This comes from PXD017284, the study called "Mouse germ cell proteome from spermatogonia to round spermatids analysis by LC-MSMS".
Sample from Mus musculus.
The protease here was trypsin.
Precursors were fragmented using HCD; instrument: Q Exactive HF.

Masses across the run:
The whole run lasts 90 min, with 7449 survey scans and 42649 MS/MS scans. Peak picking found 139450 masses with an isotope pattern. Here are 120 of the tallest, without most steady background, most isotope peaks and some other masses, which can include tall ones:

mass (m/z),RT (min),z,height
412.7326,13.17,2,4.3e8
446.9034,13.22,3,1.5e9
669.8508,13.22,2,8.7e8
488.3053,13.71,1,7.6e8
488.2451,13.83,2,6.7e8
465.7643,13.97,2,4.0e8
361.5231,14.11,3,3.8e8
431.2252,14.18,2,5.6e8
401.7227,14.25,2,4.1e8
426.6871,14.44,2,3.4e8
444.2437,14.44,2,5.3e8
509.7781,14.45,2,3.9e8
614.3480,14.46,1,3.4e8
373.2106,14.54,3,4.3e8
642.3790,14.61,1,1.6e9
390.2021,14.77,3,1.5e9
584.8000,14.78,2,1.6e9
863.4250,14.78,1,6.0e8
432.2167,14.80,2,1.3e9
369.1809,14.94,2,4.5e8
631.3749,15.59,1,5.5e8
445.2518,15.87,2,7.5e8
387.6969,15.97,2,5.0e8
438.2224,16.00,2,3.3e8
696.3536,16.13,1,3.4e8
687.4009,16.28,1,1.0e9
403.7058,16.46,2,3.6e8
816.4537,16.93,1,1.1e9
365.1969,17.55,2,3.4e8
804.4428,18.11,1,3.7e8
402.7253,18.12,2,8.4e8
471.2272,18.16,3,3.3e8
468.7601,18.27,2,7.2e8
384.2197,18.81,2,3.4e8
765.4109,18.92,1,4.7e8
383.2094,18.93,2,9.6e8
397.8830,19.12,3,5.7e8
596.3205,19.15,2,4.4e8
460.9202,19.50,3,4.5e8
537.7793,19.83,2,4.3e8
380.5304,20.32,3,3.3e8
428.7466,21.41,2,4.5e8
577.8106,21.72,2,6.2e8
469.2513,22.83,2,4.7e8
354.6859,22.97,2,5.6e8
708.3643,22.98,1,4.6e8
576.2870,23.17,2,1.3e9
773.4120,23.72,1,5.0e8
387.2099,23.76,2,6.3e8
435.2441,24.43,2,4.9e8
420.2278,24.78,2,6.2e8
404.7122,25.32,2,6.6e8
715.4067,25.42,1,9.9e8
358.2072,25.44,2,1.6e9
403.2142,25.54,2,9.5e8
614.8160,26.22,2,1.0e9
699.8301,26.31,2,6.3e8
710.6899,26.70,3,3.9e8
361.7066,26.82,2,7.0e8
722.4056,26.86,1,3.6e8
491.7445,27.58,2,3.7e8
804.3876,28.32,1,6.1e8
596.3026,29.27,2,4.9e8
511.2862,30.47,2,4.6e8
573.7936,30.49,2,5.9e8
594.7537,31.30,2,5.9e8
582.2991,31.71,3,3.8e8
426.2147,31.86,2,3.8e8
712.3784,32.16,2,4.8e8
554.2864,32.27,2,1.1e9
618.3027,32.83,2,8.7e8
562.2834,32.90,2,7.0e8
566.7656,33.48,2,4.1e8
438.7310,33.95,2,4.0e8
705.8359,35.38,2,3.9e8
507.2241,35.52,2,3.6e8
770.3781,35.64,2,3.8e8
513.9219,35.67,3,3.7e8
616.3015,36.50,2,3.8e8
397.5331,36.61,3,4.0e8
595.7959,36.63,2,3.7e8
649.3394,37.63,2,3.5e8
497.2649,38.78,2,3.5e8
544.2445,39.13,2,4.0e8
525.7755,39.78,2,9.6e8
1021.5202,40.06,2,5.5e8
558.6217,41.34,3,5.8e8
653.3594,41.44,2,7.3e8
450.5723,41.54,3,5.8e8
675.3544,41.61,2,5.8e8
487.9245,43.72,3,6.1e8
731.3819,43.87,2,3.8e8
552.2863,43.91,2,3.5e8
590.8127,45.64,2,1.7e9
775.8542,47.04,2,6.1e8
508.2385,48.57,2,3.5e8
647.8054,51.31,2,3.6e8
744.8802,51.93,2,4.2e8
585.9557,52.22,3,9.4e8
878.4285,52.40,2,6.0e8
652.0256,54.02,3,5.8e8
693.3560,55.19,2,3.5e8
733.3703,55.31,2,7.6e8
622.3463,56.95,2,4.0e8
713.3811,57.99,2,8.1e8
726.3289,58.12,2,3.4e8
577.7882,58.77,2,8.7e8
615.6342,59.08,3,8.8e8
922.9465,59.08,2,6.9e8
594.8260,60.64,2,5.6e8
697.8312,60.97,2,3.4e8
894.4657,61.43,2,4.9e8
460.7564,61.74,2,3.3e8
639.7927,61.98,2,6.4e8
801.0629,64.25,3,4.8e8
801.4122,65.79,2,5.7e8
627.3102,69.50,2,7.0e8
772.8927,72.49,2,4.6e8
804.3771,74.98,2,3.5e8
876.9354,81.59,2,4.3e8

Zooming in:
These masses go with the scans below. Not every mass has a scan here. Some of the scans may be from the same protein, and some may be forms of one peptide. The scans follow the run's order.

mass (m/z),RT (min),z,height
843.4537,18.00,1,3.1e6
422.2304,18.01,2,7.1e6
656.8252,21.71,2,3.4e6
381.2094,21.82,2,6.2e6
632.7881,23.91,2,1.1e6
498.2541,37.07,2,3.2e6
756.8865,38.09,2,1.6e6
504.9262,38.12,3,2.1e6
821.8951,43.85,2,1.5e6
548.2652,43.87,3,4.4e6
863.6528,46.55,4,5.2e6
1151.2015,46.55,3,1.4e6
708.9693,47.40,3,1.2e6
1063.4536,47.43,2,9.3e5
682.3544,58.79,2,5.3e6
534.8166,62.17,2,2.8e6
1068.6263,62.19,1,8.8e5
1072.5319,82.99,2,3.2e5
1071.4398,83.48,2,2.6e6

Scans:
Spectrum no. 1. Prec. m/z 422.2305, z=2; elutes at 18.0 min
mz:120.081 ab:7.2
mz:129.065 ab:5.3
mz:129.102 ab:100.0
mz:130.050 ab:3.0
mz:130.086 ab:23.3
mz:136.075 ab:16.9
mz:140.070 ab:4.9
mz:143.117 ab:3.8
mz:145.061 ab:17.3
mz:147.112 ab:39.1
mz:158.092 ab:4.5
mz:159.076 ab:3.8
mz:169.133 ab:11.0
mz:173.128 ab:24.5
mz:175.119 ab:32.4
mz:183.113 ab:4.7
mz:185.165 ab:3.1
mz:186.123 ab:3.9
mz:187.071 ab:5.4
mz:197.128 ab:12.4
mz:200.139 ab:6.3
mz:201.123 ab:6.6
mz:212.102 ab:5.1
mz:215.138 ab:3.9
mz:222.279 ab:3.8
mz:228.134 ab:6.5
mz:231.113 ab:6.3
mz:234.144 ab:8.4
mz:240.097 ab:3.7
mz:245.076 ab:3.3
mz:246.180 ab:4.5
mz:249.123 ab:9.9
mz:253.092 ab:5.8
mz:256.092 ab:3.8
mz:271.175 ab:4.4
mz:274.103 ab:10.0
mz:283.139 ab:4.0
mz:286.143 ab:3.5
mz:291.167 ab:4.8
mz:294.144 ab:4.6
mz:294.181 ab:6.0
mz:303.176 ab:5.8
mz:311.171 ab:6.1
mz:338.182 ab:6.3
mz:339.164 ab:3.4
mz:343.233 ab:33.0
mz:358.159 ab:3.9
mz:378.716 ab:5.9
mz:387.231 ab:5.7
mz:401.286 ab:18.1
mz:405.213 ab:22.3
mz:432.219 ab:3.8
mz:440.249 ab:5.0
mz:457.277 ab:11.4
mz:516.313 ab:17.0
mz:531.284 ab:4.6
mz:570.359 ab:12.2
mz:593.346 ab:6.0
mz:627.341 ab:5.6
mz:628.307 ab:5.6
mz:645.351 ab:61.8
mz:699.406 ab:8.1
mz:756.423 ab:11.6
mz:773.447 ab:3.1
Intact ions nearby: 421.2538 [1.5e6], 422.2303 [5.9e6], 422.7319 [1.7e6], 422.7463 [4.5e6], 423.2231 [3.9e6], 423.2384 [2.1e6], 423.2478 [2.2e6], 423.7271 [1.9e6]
Match: SGEINPVK (confidence 99%)
From: Splicing factor, arginine/serine-rich 19 (Scaf1, Q5U4C3) (or a close relative)
Marked peaks: 129.10: y1-H2O+, 147.11: y1+, 343.23: y3+, 130.09: y1-NH3+, 145.06: b2+, 570.36: y5+, 756.42: y7+, 457.28: y4+, 274.10: b3+, 699.41: y6+, 311.17: internal NPV, 378.72: y7++, 440.25: y4-NH3+, 246.18: y2+, 256.09: b3-H2O+
Probable second peptide in the scan: AKEDLLR [z=2] - 175.12: y1+, 200.14: b2+, 401.29: y3+, 516.31: y4+, 645.35: y5+, 773.45: y6+

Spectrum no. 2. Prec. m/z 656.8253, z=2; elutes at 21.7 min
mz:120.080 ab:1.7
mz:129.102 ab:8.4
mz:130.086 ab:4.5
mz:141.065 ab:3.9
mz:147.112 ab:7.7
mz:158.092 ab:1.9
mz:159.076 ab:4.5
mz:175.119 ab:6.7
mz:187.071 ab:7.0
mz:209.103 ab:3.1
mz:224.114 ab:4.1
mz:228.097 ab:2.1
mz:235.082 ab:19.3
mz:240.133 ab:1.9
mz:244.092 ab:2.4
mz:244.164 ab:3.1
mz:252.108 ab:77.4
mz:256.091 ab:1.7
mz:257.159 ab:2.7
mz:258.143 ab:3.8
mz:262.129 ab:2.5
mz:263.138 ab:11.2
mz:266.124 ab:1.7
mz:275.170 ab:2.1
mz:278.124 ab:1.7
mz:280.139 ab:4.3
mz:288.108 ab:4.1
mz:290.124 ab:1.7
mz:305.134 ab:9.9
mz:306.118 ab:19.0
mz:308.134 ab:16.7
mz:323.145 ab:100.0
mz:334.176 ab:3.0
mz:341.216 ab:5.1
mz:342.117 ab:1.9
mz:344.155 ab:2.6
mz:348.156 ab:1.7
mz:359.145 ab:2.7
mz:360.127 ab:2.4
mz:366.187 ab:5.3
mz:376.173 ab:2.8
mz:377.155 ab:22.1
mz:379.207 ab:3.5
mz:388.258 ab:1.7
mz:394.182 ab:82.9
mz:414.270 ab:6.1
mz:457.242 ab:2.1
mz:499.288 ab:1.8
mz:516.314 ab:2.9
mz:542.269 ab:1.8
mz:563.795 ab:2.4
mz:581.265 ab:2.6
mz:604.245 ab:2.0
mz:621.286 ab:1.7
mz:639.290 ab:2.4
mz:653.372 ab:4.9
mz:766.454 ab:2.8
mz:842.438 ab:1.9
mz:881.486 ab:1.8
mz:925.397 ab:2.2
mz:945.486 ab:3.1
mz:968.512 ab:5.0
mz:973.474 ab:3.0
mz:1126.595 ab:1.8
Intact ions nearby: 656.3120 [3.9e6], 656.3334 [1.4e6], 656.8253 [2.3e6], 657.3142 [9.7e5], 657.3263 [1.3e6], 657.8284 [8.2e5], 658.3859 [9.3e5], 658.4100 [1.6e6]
Match: ADGTSDLHQLQK (confidence 90%)
From: Putative ATP-dependent RNA helicase TDRD12 (Tdrd12, Q9CWU0)
Marked peaks: 129.10: y1-H2O+, 147.11: y1+, 187.07: b2+, 968.51: y8+, 653.37: y5+, 159.08: a2+, 130.09: y1-NH3+, 258.14: y2-NH3+, 516.31: y4+, 766.45: y6+, 257.16: y2-H2O+, 244.09: b3+, 563.80: y10++, 925.40: b9+, 275.17: y2+, 881.49: y7+, 499.29: y4-NH3+, 388.26: y3+

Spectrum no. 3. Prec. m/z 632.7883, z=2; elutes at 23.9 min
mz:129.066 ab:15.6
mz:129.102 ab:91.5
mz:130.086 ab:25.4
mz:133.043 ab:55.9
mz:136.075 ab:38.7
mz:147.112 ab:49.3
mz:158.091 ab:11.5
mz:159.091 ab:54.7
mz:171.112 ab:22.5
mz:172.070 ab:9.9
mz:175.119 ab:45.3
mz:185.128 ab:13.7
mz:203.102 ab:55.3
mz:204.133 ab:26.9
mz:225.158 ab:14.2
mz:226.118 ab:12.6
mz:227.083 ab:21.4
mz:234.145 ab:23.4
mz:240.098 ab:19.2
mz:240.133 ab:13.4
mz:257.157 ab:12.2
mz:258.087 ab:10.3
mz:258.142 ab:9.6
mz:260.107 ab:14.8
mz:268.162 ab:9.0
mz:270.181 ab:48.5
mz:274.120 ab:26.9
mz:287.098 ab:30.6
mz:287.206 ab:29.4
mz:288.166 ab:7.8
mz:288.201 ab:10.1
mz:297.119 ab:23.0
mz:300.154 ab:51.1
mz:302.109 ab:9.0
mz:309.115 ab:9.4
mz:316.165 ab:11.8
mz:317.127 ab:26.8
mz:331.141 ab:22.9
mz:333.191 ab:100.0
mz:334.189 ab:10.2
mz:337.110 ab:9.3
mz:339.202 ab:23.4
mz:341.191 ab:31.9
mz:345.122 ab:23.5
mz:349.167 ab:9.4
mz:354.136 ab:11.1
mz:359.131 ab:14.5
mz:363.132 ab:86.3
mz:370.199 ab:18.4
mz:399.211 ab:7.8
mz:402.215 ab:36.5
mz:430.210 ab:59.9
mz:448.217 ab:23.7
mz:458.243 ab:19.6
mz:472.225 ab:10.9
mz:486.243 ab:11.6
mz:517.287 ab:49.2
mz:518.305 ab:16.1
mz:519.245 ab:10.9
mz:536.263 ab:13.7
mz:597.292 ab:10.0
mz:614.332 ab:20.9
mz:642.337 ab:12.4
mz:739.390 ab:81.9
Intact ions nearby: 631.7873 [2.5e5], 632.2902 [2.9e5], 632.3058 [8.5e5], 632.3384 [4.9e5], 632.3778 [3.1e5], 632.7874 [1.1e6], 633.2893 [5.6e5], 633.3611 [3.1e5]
Match: (pyro)-QQGGGDPGLMHGK (confidence 99%)
From: Retinol dehydrogenase 14 (Rdh14, Q9ERI6)
Marked peaks: 129.10: y1-H2O+, 739.39: y7+, 147.11: y1+, 341.19: y3+, 204.13: y2+, 130.09: y1-NH3+, 297.12: b3+, 240.10: b2+, 370.20: y7++, 642.34: y6+, 354.14: b4+, 337.11: b4-NH3+

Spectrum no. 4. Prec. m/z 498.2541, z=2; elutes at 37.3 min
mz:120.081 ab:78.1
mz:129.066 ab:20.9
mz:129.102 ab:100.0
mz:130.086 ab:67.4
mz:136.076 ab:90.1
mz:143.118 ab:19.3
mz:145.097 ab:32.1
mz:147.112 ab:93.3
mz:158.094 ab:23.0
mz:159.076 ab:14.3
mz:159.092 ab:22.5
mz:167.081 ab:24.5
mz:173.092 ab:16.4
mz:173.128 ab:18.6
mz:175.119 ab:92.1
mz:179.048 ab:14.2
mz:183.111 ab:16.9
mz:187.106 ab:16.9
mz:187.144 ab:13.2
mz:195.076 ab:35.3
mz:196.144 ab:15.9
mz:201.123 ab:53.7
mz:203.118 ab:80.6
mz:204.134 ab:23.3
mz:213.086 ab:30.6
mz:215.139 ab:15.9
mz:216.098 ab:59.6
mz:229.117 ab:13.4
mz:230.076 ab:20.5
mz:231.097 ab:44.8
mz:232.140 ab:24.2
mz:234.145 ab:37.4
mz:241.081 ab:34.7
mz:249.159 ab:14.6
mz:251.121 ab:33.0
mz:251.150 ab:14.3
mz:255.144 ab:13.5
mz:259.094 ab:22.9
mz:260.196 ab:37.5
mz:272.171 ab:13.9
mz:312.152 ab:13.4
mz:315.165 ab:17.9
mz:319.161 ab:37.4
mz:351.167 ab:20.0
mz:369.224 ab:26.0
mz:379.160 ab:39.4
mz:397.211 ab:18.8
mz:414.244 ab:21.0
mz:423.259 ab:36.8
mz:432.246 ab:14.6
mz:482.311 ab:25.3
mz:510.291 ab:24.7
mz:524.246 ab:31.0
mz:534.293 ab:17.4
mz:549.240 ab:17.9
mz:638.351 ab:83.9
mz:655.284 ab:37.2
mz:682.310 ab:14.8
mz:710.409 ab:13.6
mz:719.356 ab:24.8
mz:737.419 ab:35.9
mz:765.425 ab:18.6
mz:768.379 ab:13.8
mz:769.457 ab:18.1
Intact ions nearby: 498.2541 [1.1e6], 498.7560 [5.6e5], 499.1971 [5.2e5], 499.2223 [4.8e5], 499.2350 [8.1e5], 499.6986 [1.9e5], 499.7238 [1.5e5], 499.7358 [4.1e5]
Match: EEVSQYLK (confidence 99%)
From: Putative peptidyl-tRNA hydrolase PTRHD1 (Ptrhd1, D3Z4S3)
Marked peaks: 129.10: y1-H2O+, 147.11: y1+, 136.08: immonium Y, 638.35: y5+, 130.09: y1-NH3+, 231.10: a2+, 379.16: internal SQY, 260.20: y2+, 423.26: y3+, 737.42: y6+, 241.08: b2-H2O+, 259.09: b2+, 315.17: internal VSQ, 534.29: y4-NH3+

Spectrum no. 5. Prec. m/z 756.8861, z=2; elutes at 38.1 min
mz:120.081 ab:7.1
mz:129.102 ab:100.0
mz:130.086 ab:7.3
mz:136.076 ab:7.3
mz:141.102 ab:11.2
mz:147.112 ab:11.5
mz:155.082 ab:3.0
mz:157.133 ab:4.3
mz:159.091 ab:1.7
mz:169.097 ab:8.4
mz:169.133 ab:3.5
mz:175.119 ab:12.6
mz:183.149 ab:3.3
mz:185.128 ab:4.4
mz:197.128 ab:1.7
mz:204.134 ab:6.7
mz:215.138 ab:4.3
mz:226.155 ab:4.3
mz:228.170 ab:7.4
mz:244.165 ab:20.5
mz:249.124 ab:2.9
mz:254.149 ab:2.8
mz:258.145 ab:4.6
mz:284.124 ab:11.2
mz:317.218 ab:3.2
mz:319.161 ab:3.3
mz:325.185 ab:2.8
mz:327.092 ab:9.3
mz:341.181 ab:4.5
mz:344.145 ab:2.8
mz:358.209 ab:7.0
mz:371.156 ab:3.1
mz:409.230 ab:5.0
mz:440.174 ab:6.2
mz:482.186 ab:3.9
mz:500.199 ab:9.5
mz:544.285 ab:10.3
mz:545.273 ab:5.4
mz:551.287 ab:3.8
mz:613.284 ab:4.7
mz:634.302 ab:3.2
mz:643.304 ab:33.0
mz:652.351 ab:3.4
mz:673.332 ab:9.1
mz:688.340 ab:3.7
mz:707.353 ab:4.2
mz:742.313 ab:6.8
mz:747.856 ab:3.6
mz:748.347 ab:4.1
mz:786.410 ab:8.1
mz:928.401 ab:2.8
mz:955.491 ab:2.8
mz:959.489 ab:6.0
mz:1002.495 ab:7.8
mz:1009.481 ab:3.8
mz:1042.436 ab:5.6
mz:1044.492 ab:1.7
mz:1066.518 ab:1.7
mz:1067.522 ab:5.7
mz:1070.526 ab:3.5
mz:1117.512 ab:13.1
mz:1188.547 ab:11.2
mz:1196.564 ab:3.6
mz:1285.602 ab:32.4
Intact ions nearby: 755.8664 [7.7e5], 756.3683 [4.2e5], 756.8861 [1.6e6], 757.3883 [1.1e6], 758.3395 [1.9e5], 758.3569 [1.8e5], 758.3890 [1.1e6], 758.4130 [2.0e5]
Match: VKPADSEIEWNPK (confidence 99%)
From: Putative ATP-dependent RNA helicase TDRD12 (Tdrd12, Q9CWU0)
Marked peaks: 129.10: y1-H2O+, 643.30: y11++, 1285.60: y11+, 244.17: y2+, 1117.51: y9+, 147.11: y1+, 1188.55: y10+, 284.12: internal PAD, 544.29: y4+, 500.20: internal PADSE, 673.33: y5+, 786.41: y6+, 1002.50: y8+, 228.17: b2+, 130.09: y1-NH3+, 358.21: y3+, 613.28: internal PADSEI, 341.18: y3-NH3+, 226.16: y2-H2O+, 707.35: y12++, 634.30: y11-H2O++, 371.16: internal PADS, 159.09: immonium W

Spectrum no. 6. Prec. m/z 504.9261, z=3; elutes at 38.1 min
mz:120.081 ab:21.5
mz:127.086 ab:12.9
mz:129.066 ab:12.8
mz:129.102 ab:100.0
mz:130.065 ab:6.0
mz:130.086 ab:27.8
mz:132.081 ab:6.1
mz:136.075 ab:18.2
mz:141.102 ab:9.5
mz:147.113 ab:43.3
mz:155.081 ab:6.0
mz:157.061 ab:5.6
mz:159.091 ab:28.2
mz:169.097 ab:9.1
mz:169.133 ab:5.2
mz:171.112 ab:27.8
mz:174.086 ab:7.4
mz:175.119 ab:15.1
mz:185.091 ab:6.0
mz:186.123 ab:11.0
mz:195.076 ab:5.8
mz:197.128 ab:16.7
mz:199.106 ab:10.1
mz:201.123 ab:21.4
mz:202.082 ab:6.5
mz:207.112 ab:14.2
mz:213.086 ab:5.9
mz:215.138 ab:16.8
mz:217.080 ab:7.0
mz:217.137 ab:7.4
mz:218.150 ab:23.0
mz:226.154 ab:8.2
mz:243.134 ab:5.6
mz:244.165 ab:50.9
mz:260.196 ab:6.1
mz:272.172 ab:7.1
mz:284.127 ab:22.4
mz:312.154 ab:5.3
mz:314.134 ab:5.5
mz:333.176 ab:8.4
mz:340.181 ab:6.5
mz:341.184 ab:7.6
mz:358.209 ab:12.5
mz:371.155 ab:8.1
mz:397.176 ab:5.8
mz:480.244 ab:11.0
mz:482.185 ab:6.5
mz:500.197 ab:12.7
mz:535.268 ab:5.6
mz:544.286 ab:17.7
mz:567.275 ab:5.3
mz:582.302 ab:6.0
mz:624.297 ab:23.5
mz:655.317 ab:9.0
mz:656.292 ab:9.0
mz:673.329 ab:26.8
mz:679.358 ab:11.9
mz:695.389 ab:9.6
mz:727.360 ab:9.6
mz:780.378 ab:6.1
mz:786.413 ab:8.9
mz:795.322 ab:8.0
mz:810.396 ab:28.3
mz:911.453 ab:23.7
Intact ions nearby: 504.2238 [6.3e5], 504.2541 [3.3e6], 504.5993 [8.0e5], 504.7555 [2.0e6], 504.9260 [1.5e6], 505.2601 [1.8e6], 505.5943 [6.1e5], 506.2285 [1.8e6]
The same neutral mass as scan 5, at another charge and at about the same time. The peaks in common include scan 5's y1+, y2+, y3+, y4+, y5+ and y6+.
Match: VKPADSEIEWNPK (confidence 99%)
From: Putative ATP-dependent RNA helicase TDRD12 (Tdrd12, Q9CWU0)
Marked peaks: 129.10: y1-H2O+, 244.17: y2+, 147.11: y1+, 159.09: immonium W, 130.09: y1-NH3+, 673.33: y5+, 544.29: y4+, 500.20: internal PADSE, 358.21: y3+, 727.36: b7+, 655.32: y5-H2O+, 786.41: y6+, 226.15: y2-H2O+, 371.16: internal PADS, 341.18: y3-NH3+

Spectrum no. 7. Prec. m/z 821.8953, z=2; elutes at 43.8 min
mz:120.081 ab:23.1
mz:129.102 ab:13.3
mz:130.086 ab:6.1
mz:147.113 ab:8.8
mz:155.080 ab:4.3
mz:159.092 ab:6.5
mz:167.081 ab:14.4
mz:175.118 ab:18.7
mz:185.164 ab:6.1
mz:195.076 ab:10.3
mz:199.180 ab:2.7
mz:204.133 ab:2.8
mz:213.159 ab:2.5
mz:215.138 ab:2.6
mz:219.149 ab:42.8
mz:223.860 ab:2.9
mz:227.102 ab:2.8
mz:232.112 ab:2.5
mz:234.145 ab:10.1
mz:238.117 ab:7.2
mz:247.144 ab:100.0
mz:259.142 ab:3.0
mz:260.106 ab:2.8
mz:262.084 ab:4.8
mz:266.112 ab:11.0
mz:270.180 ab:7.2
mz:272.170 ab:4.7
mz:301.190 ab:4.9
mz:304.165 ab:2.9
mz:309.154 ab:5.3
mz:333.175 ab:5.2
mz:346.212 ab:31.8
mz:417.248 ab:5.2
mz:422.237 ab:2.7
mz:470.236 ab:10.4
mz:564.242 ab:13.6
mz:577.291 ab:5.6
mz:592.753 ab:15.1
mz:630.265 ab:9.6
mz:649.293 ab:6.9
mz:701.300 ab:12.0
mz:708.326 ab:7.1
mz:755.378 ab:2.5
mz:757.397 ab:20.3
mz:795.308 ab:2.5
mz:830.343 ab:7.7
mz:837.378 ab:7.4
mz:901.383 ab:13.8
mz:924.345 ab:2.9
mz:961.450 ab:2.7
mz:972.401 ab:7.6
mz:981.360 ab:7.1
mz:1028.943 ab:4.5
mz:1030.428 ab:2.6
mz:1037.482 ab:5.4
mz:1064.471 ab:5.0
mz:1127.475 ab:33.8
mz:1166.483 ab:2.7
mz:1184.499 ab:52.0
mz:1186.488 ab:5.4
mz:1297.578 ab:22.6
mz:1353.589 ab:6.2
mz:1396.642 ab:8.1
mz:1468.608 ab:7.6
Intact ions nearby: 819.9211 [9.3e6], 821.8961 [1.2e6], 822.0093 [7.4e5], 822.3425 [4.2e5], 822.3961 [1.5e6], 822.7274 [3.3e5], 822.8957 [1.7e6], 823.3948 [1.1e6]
Match: VFVLGPEAEAC(cam)HEGK (confidence 99%)
From: Splicing factor, arginine/serine-rich 19 (Scaf1, Q5U4C3)
Marked peaks: 247.14: b2+, 1184.50: y11+, 219.15: a2+, 1127.48: y10+, 346.21: b3+, 120.08: immonium F, 1297.58: y12+, 592.75: y11++, 901.38: y8+, 564.24: y10++, 129.10: y1-H2O+, 701.30: y6+, 470.24: y4+, 630.27: y5+, 147.11: y1+, 1396.64: y13+, 830.34: y7+, 270.18: internal VLG, 649.29: y12++, 185.16: internal VL-CO, 130.09: y1-NH3+, 417.25: internal FVLG, 333.18: y3+, 155.08: internal GP, 204.13: y2+, 227.10: internal PE, 1166.48: y11-H2O+, 1030.43: y9+, 213.16: internal VL

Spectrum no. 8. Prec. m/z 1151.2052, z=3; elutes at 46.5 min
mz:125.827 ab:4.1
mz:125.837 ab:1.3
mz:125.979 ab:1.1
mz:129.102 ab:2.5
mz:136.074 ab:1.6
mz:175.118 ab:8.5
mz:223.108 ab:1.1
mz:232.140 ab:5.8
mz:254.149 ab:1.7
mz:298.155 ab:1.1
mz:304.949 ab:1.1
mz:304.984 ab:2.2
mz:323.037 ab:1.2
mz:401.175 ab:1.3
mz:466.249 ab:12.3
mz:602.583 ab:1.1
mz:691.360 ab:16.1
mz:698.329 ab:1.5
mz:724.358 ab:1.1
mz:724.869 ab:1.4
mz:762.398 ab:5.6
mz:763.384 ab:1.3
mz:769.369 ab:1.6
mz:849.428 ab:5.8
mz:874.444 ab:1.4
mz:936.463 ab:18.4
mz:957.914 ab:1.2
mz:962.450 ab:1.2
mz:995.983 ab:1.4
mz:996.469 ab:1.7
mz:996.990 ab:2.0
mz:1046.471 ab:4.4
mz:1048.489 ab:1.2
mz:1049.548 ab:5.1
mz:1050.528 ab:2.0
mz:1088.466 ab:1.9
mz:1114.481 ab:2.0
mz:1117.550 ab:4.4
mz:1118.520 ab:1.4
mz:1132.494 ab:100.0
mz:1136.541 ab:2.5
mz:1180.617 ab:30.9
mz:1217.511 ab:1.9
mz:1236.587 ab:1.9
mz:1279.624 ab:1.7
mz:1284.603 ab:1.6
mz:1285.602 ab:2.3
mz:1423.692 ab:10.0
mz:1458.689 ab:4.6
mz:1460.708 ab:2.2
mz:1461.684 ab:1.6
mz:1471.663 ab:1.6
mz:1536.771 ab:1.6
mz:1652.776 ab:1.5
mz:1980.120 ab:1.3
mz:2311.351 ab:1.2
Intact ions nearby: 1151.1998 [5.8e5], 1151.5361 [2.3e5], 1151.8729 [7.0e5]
Match: GAGSQEDSDNQKPGVLSEDIGSETISSAPQPHGR selected as M+1 (confidence 90%)
From: Putative ATP-dependent RNA helicase TDRD12 (Tdrd12, Q9CWU0)
Marked peaks: 936.46: y9+, 691.36: y6+, 466.25: y4+, 1423.69: y14+, 175.12: y1+, 232.14: y2+, 849.43: y8+, 762.40: y7+, 1049.55: y10+, 1117.55: y22++, 1217.51: b12+, 1279.62: y12+, 254.15: internal PGV, 1536.77: y15+, 401.18: b5+, 957.91: b19++

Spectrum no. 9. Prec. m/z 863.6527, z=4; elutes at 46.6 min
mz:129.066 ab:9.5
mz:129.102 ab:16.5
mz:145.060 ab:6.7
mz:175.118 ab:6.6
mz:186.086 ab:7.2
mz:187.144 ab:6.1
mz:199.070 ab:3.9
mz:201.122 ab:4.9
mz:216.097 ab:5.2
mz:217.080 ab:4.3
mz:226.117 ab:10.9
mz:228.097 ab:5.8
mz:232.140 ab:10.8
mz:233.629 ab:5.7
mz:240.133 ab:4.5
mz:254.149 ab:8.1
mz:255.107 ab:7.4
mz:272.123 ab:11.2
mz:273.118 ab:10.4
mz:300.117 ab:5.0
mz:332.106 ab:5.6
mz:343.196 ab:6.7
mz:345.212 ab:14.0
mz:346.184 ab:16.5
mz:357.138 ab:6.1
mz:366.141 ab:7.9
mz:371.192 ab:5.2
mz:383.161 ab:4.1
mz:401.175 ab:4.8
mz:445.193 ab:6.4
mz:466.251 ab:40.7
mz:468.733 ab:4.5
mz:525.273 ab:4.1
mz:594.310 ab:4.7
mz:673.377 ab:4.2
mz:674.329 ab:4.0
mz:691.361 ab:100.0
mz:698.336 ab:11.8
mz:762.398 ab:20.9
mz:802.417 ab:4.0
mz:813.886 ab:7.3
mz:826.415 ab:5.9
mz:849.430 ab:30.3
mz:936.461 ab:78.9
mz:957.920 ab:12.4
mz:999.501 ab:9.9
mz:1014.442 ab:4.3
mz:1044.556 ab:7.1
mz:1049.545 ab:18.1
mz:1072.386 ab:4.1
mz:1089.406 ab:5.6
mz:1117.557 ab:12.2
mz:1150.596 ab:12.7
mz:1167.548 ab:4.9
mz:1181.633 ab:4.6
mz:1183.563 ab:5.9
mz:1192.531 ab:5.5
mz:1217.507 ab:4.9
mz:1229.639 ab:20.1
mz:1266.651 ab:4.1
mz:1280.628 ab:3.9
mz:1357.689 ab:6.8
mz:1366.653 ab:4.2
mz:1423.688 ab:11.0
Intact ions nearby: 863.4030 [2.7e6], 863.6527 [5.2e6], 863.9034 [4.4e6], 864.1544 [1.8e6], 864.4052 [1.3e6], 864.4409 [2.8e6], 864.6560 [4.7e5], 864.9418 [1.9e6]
Match: GAGSQEDSDNQKPGVLSEDIGSETISSAPQPHGR selected as M+1 (confidence 99%)
From: Putative ATP-dependent RNA helicase TDRD12 (Tdrd12, Q9CWU0)
Marked peaks: 691.36: y6+, 936.46: y9+, 466.25: y4+, 849.43: y8+, 762.40: y7+, 1049.55: y10+, 346.18: y6++, 1150.60: y11+, 957.92: b19++, 1117.56: y22++, 1423.69: y14+, 226.12: internal PQ, 232.14: y2+, 273.12: b4+, 129.07: b2+, 254.15: internal PGV, 255.11: b4-H2O+, 186.09: b3+, 145.06: internal GS, 175.12: y1+, 445.19: internal LSED, 233.63: y4++, 332.11: internal EDS, 1089.41: b11+, 1192.53: b24-H2O++, 216.10: internal SQ, 1217.51: b12+, 201.12: internal LS, 401.18: b5+, 594.31: y5+, 468.73: y9++, 217.08: internal SE, 525.27: y10++, 1072.39: b11-NH3+, 674.33: y6-NH3+, 199.07: internal SE-H2O

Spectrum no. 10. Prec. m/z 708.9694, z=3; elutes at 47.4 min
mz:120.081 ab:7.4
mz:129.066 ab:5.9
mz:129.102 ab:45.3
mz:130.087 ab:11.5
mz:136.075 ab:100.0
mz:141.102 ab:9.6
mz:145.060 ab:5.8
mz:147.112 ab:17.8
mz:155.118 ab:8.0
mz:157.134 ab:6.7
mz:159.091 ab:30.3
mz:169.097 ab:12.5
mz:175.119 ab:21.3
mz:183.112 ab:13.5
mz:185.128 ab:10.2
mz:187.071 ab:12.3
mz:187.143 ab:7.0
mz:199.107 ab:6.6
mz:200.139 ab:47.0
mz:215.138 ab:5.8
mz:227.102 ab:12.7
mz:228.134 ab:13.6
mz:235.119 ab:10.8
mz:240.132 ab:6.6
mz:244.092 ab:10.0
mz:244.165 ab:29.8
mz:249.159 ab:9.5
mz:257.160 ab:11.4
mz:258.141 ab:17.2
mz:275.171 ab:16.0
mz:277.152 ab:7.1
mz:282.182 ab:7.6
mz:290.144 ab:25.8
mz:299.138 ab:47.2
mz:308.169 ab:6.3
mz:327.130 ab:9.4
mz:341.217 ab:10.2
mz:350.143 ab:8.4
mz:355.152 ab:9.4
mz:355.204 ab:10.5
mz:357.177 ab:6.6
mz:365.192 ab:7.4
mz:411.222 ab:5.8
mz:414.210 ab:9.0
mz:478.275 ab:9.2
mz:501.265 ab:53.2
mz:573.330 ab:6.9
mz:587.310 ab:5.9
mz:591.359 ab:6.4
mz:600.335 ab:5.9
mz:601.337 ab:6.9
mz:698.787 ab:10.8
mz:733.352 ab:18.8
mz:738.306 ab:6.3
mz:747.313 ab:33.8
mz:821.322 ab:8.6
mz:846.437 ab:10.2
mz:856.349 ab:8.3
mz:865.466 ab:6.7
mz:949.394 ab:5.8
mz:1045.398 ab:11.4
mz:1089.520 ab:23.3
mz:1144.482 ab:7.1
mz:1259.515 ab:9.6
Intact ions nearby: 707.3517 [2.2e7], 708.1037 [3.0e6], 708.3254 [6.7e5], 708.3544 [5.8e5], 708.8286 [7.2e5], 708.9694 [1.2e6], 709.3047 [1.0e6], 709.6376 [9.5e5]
Match: NLWSMPHDVSHTEADDDR (confidence 99%)
From: Melanoregulin (Mreg, Q6NVG5)
Marked peaks: 200.14: a2+, 747.31: y13++, 159.09: immonium W, 290.14: y2+, 175.12: y1+, 228.13: b2+, 698.79: y12++, 1259.52: y11+, 414.21: b3+, 821.32: y7+, 350.14: internal PHD, 856.35: y15++, 1144.48: y10+, 738.31: y13-H2O++, 949.39: y16++

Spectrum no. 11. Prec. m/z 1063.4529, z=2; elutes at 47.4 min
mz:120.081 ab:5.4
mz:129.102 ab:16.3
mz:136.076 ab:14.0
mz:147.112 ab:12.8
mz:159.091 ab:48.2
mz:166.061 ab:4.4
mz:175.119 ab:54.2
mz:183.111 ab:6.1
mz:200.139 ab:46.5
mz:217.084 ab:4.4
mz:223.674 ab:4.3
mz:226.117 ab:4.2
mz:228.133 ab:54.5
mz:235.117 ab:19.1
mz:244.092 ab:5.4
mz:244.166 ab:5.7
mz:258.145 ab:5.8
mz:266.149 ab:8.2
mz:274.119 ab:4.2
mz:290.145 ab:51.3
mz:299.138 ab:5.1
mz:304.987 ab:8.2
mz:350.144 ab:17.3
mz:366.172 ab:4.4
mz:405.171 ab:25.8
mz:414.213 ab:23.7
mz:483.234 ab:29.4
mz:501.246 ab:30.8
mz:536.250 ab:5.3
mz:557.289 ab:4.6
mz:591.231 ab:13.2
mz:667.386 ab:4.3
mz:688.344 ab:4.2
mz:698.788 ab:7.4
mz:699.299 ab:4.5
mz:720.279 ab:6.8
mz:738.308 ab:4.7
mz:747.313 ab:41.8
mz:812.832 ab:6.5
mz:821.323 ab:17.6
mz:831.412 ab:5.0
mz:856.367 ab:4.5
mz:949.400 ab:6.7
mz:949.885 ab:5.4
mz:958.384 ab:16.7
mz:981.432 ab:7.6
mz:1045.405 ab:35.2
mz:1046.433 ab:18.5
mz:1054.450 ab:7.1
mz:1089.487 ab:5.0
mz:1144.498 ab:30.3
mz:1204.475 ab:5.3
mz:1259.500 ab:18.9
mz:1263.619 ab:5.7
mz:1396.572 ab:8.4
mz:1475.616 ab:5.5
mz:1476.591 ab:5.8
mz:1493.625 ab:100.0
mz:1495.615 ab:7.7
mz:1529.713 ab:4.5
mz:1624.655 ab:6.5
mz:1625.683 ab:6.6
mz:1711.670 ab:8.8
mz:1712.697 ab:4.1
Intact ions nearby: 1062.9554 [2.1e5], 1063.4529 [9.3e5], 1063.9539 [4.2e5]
Match: NLWSMPHDVSHTEADDDR selected as M+1 (confidence 99%)
From: Melanoregulin (Mreg, Q6NVG5)
Marked peaks: 1493.63: y13+, 228.13: b2+, 175.12: y1+, 290.15: y2+, 159.09: immonium W, 200.14: a2+, 747.31: y13++, 1045.41: y9+, 501.25: b4+, 1144.50: y10+, 483.23: b4-H2O+, 405.17: y3+, 414.21: b3+, 235.12: internal PH, 1259.50: y11+, 821.32: y7+, 350.14: internal PHD, 958.38: y8+, 591.23: y5+, 1711.67: y15+, 1396.57: y12+, 981.43: b8+, 698.79: y12++, 1054.45: precursor-NH3++, 720.28: y6+, 949.40: y16++, 1624.66: y14+, 812.83: y14++, 1476.59: y13-NH3+, 1475.62: y13-H2O+, 738.31: y13-H2O++, 856.37: y15++, 274.12: internal WS

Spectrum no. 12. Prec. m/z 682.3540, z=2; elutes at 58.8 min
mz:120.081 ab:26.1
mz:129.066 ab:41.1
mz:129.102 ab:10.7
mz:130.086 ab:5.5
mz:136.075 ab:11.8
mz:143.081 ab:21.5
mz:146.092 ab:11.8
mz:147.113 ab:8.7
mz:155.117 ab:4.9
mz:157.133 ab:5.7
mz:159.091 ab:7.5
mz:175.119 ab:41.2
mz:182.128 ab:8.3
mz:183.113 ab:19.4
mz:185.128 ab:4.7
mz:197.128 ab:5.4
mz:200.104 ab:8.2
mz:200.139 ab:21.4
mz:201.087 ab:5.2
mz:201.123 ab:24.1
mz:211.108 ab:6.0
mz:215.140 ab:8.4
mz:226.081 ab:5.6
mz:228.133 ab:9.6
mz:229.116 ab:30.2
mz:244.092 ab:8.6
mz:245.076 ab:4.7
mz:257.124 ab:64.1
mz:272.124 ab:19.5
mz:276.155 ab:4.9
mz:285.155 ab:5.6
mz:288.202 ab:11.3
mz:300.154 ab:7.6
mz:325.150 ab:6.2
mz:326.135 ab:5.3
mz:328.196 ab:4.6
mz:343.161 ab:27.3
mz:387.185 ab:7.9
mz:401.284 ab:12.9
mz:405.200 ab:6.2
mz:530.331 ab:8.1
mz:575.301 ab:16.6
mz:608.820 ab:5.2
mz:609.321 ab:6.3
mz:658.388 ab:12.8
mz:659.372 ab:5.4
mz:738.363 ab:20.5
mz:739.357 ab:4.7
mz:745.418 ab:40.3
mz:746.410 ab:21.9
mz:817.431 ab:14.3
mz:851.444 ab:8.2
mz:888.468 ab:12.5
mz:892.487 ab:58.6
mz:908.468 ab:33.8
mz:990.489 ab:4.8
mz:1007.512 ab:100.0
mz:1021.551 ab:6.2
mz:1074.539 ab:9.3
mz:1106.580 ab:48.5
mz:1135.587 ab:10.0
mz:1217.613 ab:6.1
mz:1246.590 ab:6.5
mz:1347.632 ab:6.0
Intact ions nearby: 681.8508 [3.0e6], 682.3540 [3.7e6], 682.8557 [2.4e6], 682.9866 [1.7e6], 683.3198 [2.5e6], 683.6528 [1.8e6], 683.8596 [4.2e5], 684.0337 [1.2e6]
Match: VENLGLYGLEEK (confidence 99%)
From: Putative ATP-dependent RNA helicase TDRD12 (Tdrd12, Q9CWU0)
Marked peaks: 908.47: y8+, 229.12: b2+, 343.16: b3+, 201.12: a2+, 738.36: y6+, 575.30: y5+, 136.08: immonium Y, 129.10: y1-H2O+, 1135.59: y10+, 147.11: y1+, 851.44: y7+, 387.19: y3-H2O+, 300.15: internal GLE, 609.32: b6-NH3+, 1021.55: y9+, 405.20: y3+, 325.15: b3-H2O+, 1217.61: b11+, 211.11: b2-H2O+, 285.16: internal NLG, 130.09: y1-NH3+, 326.14: b3-NH3+, 276.16: y2+

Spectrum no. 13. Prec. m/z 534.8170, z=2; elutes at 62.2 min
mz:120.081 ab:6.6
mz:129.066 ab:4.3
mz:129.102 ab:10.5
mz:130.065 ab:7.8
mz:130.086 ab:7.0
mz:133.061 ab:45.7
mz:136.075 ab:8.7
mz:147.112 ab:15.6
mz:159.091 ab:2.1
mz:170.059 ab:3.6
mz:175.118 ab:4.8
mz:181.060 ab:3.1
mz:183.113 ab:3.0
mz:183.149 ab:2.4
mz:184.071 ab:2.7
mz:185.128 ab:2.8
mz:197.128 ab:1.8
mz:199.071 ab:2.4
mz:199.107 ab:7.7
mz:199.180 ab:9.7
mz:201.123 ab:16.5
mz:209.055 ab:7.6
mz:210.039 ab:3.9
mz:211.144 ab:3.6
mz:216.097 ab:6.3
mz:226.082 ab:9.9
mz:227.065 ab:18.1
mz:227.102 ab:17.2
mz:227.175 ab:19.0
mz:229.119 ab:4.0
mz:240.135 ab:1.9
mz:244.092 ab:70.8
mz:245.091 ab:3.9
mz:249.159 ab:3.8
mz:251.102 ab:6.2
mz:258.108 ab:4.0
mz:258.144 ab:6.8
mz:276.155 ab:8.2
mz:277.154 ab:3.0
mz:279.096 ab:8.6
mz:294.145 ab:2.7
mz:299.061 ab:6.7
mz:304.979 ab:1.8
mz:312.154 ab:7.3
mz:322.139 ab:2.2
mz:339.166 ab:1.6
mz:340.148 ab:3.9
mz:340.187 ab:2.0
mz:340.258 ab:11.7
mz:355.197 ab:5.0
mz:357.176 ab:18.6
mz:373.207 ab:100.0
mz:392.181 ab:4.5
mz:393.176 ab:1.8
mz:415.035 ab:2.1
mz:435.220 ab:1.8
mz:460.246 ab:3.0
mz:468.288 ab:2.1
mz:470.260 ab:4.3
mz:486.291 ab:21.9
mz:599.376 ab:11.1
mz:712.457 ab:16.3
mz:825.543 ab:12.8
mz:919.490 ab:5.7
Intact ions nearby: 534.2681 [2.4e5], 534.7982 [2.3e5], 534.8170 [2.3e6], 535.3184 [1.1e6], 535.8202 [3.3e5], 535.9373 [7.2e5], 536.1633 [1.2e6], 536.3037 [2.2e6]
Match: DQLLLLPEK (confidence 99%)
From: Putative ATP-dependent RNA helicase TDRD12 (Tdrd12, Q9CWU0)
Marked peaks: 373.21: y3+, 244.09: b2+, 486.29: y4+, 227.18: internal LL, 357.18: b3+, 227.07: b2-NH3+, 227.10: internal PE, 712.46: y6+, 147.11: y1+, 825.54: y7+, 340.26: internal LLL, 599.38: y5+, 129.10: y1-H2O+, 226.08: b2-H2O+, 199.18: internal LL-CO, 276.16: y2+, 199.11: internal PE-CO, 130.09: y1-NH3+, 258.14: y2-H2O+, 216.10: a2+, 355.20: y3-H2O+, 470.26: b4+, 340.15: b3-NH3+, 211.14: internal LP, 183.15: internal LP-CO, 340.19: internal LPE, 339.17: b3-H2O+

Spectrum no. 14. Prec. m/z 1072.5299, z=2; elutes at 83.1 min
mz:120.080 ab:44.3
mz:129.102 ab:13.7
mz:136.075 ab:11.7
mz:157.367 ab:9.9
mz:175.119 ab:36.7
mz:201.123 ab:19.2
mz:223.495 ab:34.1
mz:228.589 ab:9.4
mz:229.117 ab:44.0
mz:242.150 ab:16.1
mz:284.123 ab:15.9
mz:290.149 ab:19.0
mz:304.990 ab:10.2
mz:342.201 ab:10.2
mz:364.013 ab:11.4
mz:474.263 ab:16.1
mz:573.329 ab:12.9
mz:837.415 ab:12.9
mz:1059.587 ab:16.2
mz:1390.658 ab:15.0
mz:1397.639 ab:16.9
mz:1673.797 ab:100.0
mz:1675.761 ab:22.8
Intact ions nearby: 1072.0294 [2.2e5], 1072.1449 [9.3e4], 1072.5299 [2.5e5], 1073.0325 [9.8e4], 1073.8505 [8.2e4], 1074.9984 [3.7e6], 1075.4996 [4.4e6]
Match: LDLQPGESEDMLELVAEVR selected as M+1 (confidence 90%)
From: Splicing factor, arginine/serine-rich 19 (Scaf1, Q5U4C3)
Marked peaks: 1673.80: y15+, 229.12: b2+, 175.12: y1+, 201.12: a2+, 1059.59: y9+, 474.26: y4+, 242.15: internal LQ, 284.12: internal PGE, 837.42: y15++, 573.33: y5+, 342.20: b3+

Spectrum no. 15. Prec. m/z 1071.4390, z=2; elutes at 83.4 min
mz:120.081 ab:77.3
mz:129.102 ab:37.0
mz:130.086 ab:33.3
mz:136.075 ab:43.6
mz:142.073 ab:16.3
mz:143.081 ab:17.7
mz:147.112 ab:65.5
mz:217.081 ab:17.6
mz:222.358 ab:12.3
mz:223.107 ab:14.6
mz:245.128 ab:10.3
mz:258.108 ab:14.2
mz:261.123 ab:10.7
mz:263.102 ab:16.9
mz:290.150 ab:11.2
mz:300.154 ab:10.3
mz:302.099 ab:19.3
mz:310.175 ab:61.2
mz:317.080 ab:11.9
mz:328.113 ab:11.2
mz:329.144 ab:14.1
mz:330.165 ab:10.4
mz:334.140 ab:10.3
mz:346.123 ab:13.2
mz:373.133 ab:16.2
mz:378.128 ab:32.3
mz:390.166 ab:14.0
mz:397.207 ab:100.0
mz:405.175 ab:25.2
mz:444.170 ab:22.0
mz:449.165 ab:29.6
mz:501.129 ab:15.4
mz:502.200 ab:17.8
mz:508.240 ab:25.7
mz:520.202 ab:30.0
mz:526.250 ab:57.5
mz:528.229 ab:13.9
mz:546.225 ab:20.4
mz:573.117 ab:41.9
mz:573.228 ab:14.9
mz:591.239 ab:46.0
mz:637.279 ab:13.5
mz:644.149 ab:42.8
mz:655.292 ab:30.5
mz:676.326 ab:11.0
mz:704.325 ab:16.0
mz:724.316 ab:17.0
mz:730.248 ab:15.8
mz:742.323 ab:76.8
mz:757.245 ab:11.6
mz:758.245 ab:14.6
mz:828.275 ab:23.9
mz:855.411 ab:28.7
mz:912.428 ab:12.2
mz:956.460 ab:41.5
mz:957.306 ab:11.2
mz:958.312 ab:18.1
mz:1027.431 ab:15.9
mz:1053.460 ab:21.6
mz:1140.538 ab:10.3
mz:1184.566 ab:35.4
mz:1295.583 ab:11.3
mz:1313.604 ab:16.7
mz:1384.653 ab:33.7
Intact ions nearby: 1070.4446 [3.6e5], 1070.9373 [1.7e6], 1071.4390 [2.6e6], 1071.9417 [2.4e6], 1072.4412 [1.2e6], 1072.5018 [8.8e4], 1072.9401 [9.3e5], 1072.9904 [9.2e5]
Match: N(deam)LWSM(ox)PHDVSHTEADDDR (confidence 25%)
From: Melanoregulin (Mreg, Q6NVG5), if the peptide is right
Marked peaks: 591.24: y5+, 520.20: y4+, 405.18: y3+, 573.23: y5-H2O+, 290.15: y2+

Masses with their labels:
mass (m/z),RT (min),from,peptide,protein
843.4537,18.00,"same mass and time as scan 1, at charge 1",SGEINPVK,Scaf1 (or a close relative)
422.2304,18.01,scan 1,SGEINPVK,Scaf1 (or a close relative)
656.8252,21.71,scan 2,ADGTSDLHQLQK,Tdrd12
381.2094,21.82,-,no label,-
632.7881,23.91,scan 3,(pyro)-QQGGGDPGLMHGK,Rdh14
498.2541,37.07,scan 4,EEVSQYLK,Ptrhd1
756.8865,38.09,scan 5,VKPADSEIEWNPK,Tdrd12
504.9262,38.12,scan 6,VKPADSEIEWNPK,Tdrd12
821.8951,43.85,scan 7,VFVLGPEAEAC(cam)HEGK,Scaf1
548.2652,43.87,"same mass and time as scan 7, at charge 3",VFVLGPEAEAC(cam)HEGK,Scaf1
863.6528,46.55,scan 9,GAGSQEDSDNQKPGVLSEDIGSETISSAPQPHGR selected as M+1,Tdrd12
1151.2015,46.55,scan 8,GAGSQEDSDNQKPGVLSEDIGSETISSAPQPHGR selected as M+1,Tdrd12
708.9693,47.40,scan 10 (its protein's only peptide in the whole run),NLWSMPHDVSHTEADDDR,Mreg (rests on one peptide)
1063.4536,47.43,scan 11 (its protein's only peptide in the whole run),NLWSMPHDVSHTEADDDR selected as M+1,Mreg (rests on one peptide)
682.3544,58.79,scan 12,VENLGLYGLEEK,Tdrd12
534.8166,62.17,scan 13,DQLLLLPEK,Tdrd12
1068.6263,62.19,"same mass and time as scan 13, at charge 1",DQLLLLPEK,Tdrd12
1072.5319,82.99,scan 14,LDLQPGESEDMLELVAEVR selected as M+1,Scaf1
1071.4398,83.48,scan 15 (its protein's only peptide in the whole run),N(deam)LWSM(ox)PHDVSHTEADDDR (only a guess),"Mreg, if the peptide is right (rests on one peptide)"

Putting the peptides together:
- Scans 1, 7 and 14: 3 peptides of Splicing factor, arginine/serine-rich 19 (Scaf1, Q5U4C3). These scans cover residues 116-134, 345-359 and 1199-1206 of its 1256 residues. 1 of the peptides could also come from a close relative.
- Scans 2, 5, 6, 8, 9, 12 and 13: 5 peptides of Putative ATP-dependent RNA helicase TDRD12 (Tdrd12, Q9CWU0). These scans cover residues 354-365, 840-851, 890-898, 914-926 and 1039-1072 of its 1215 residues.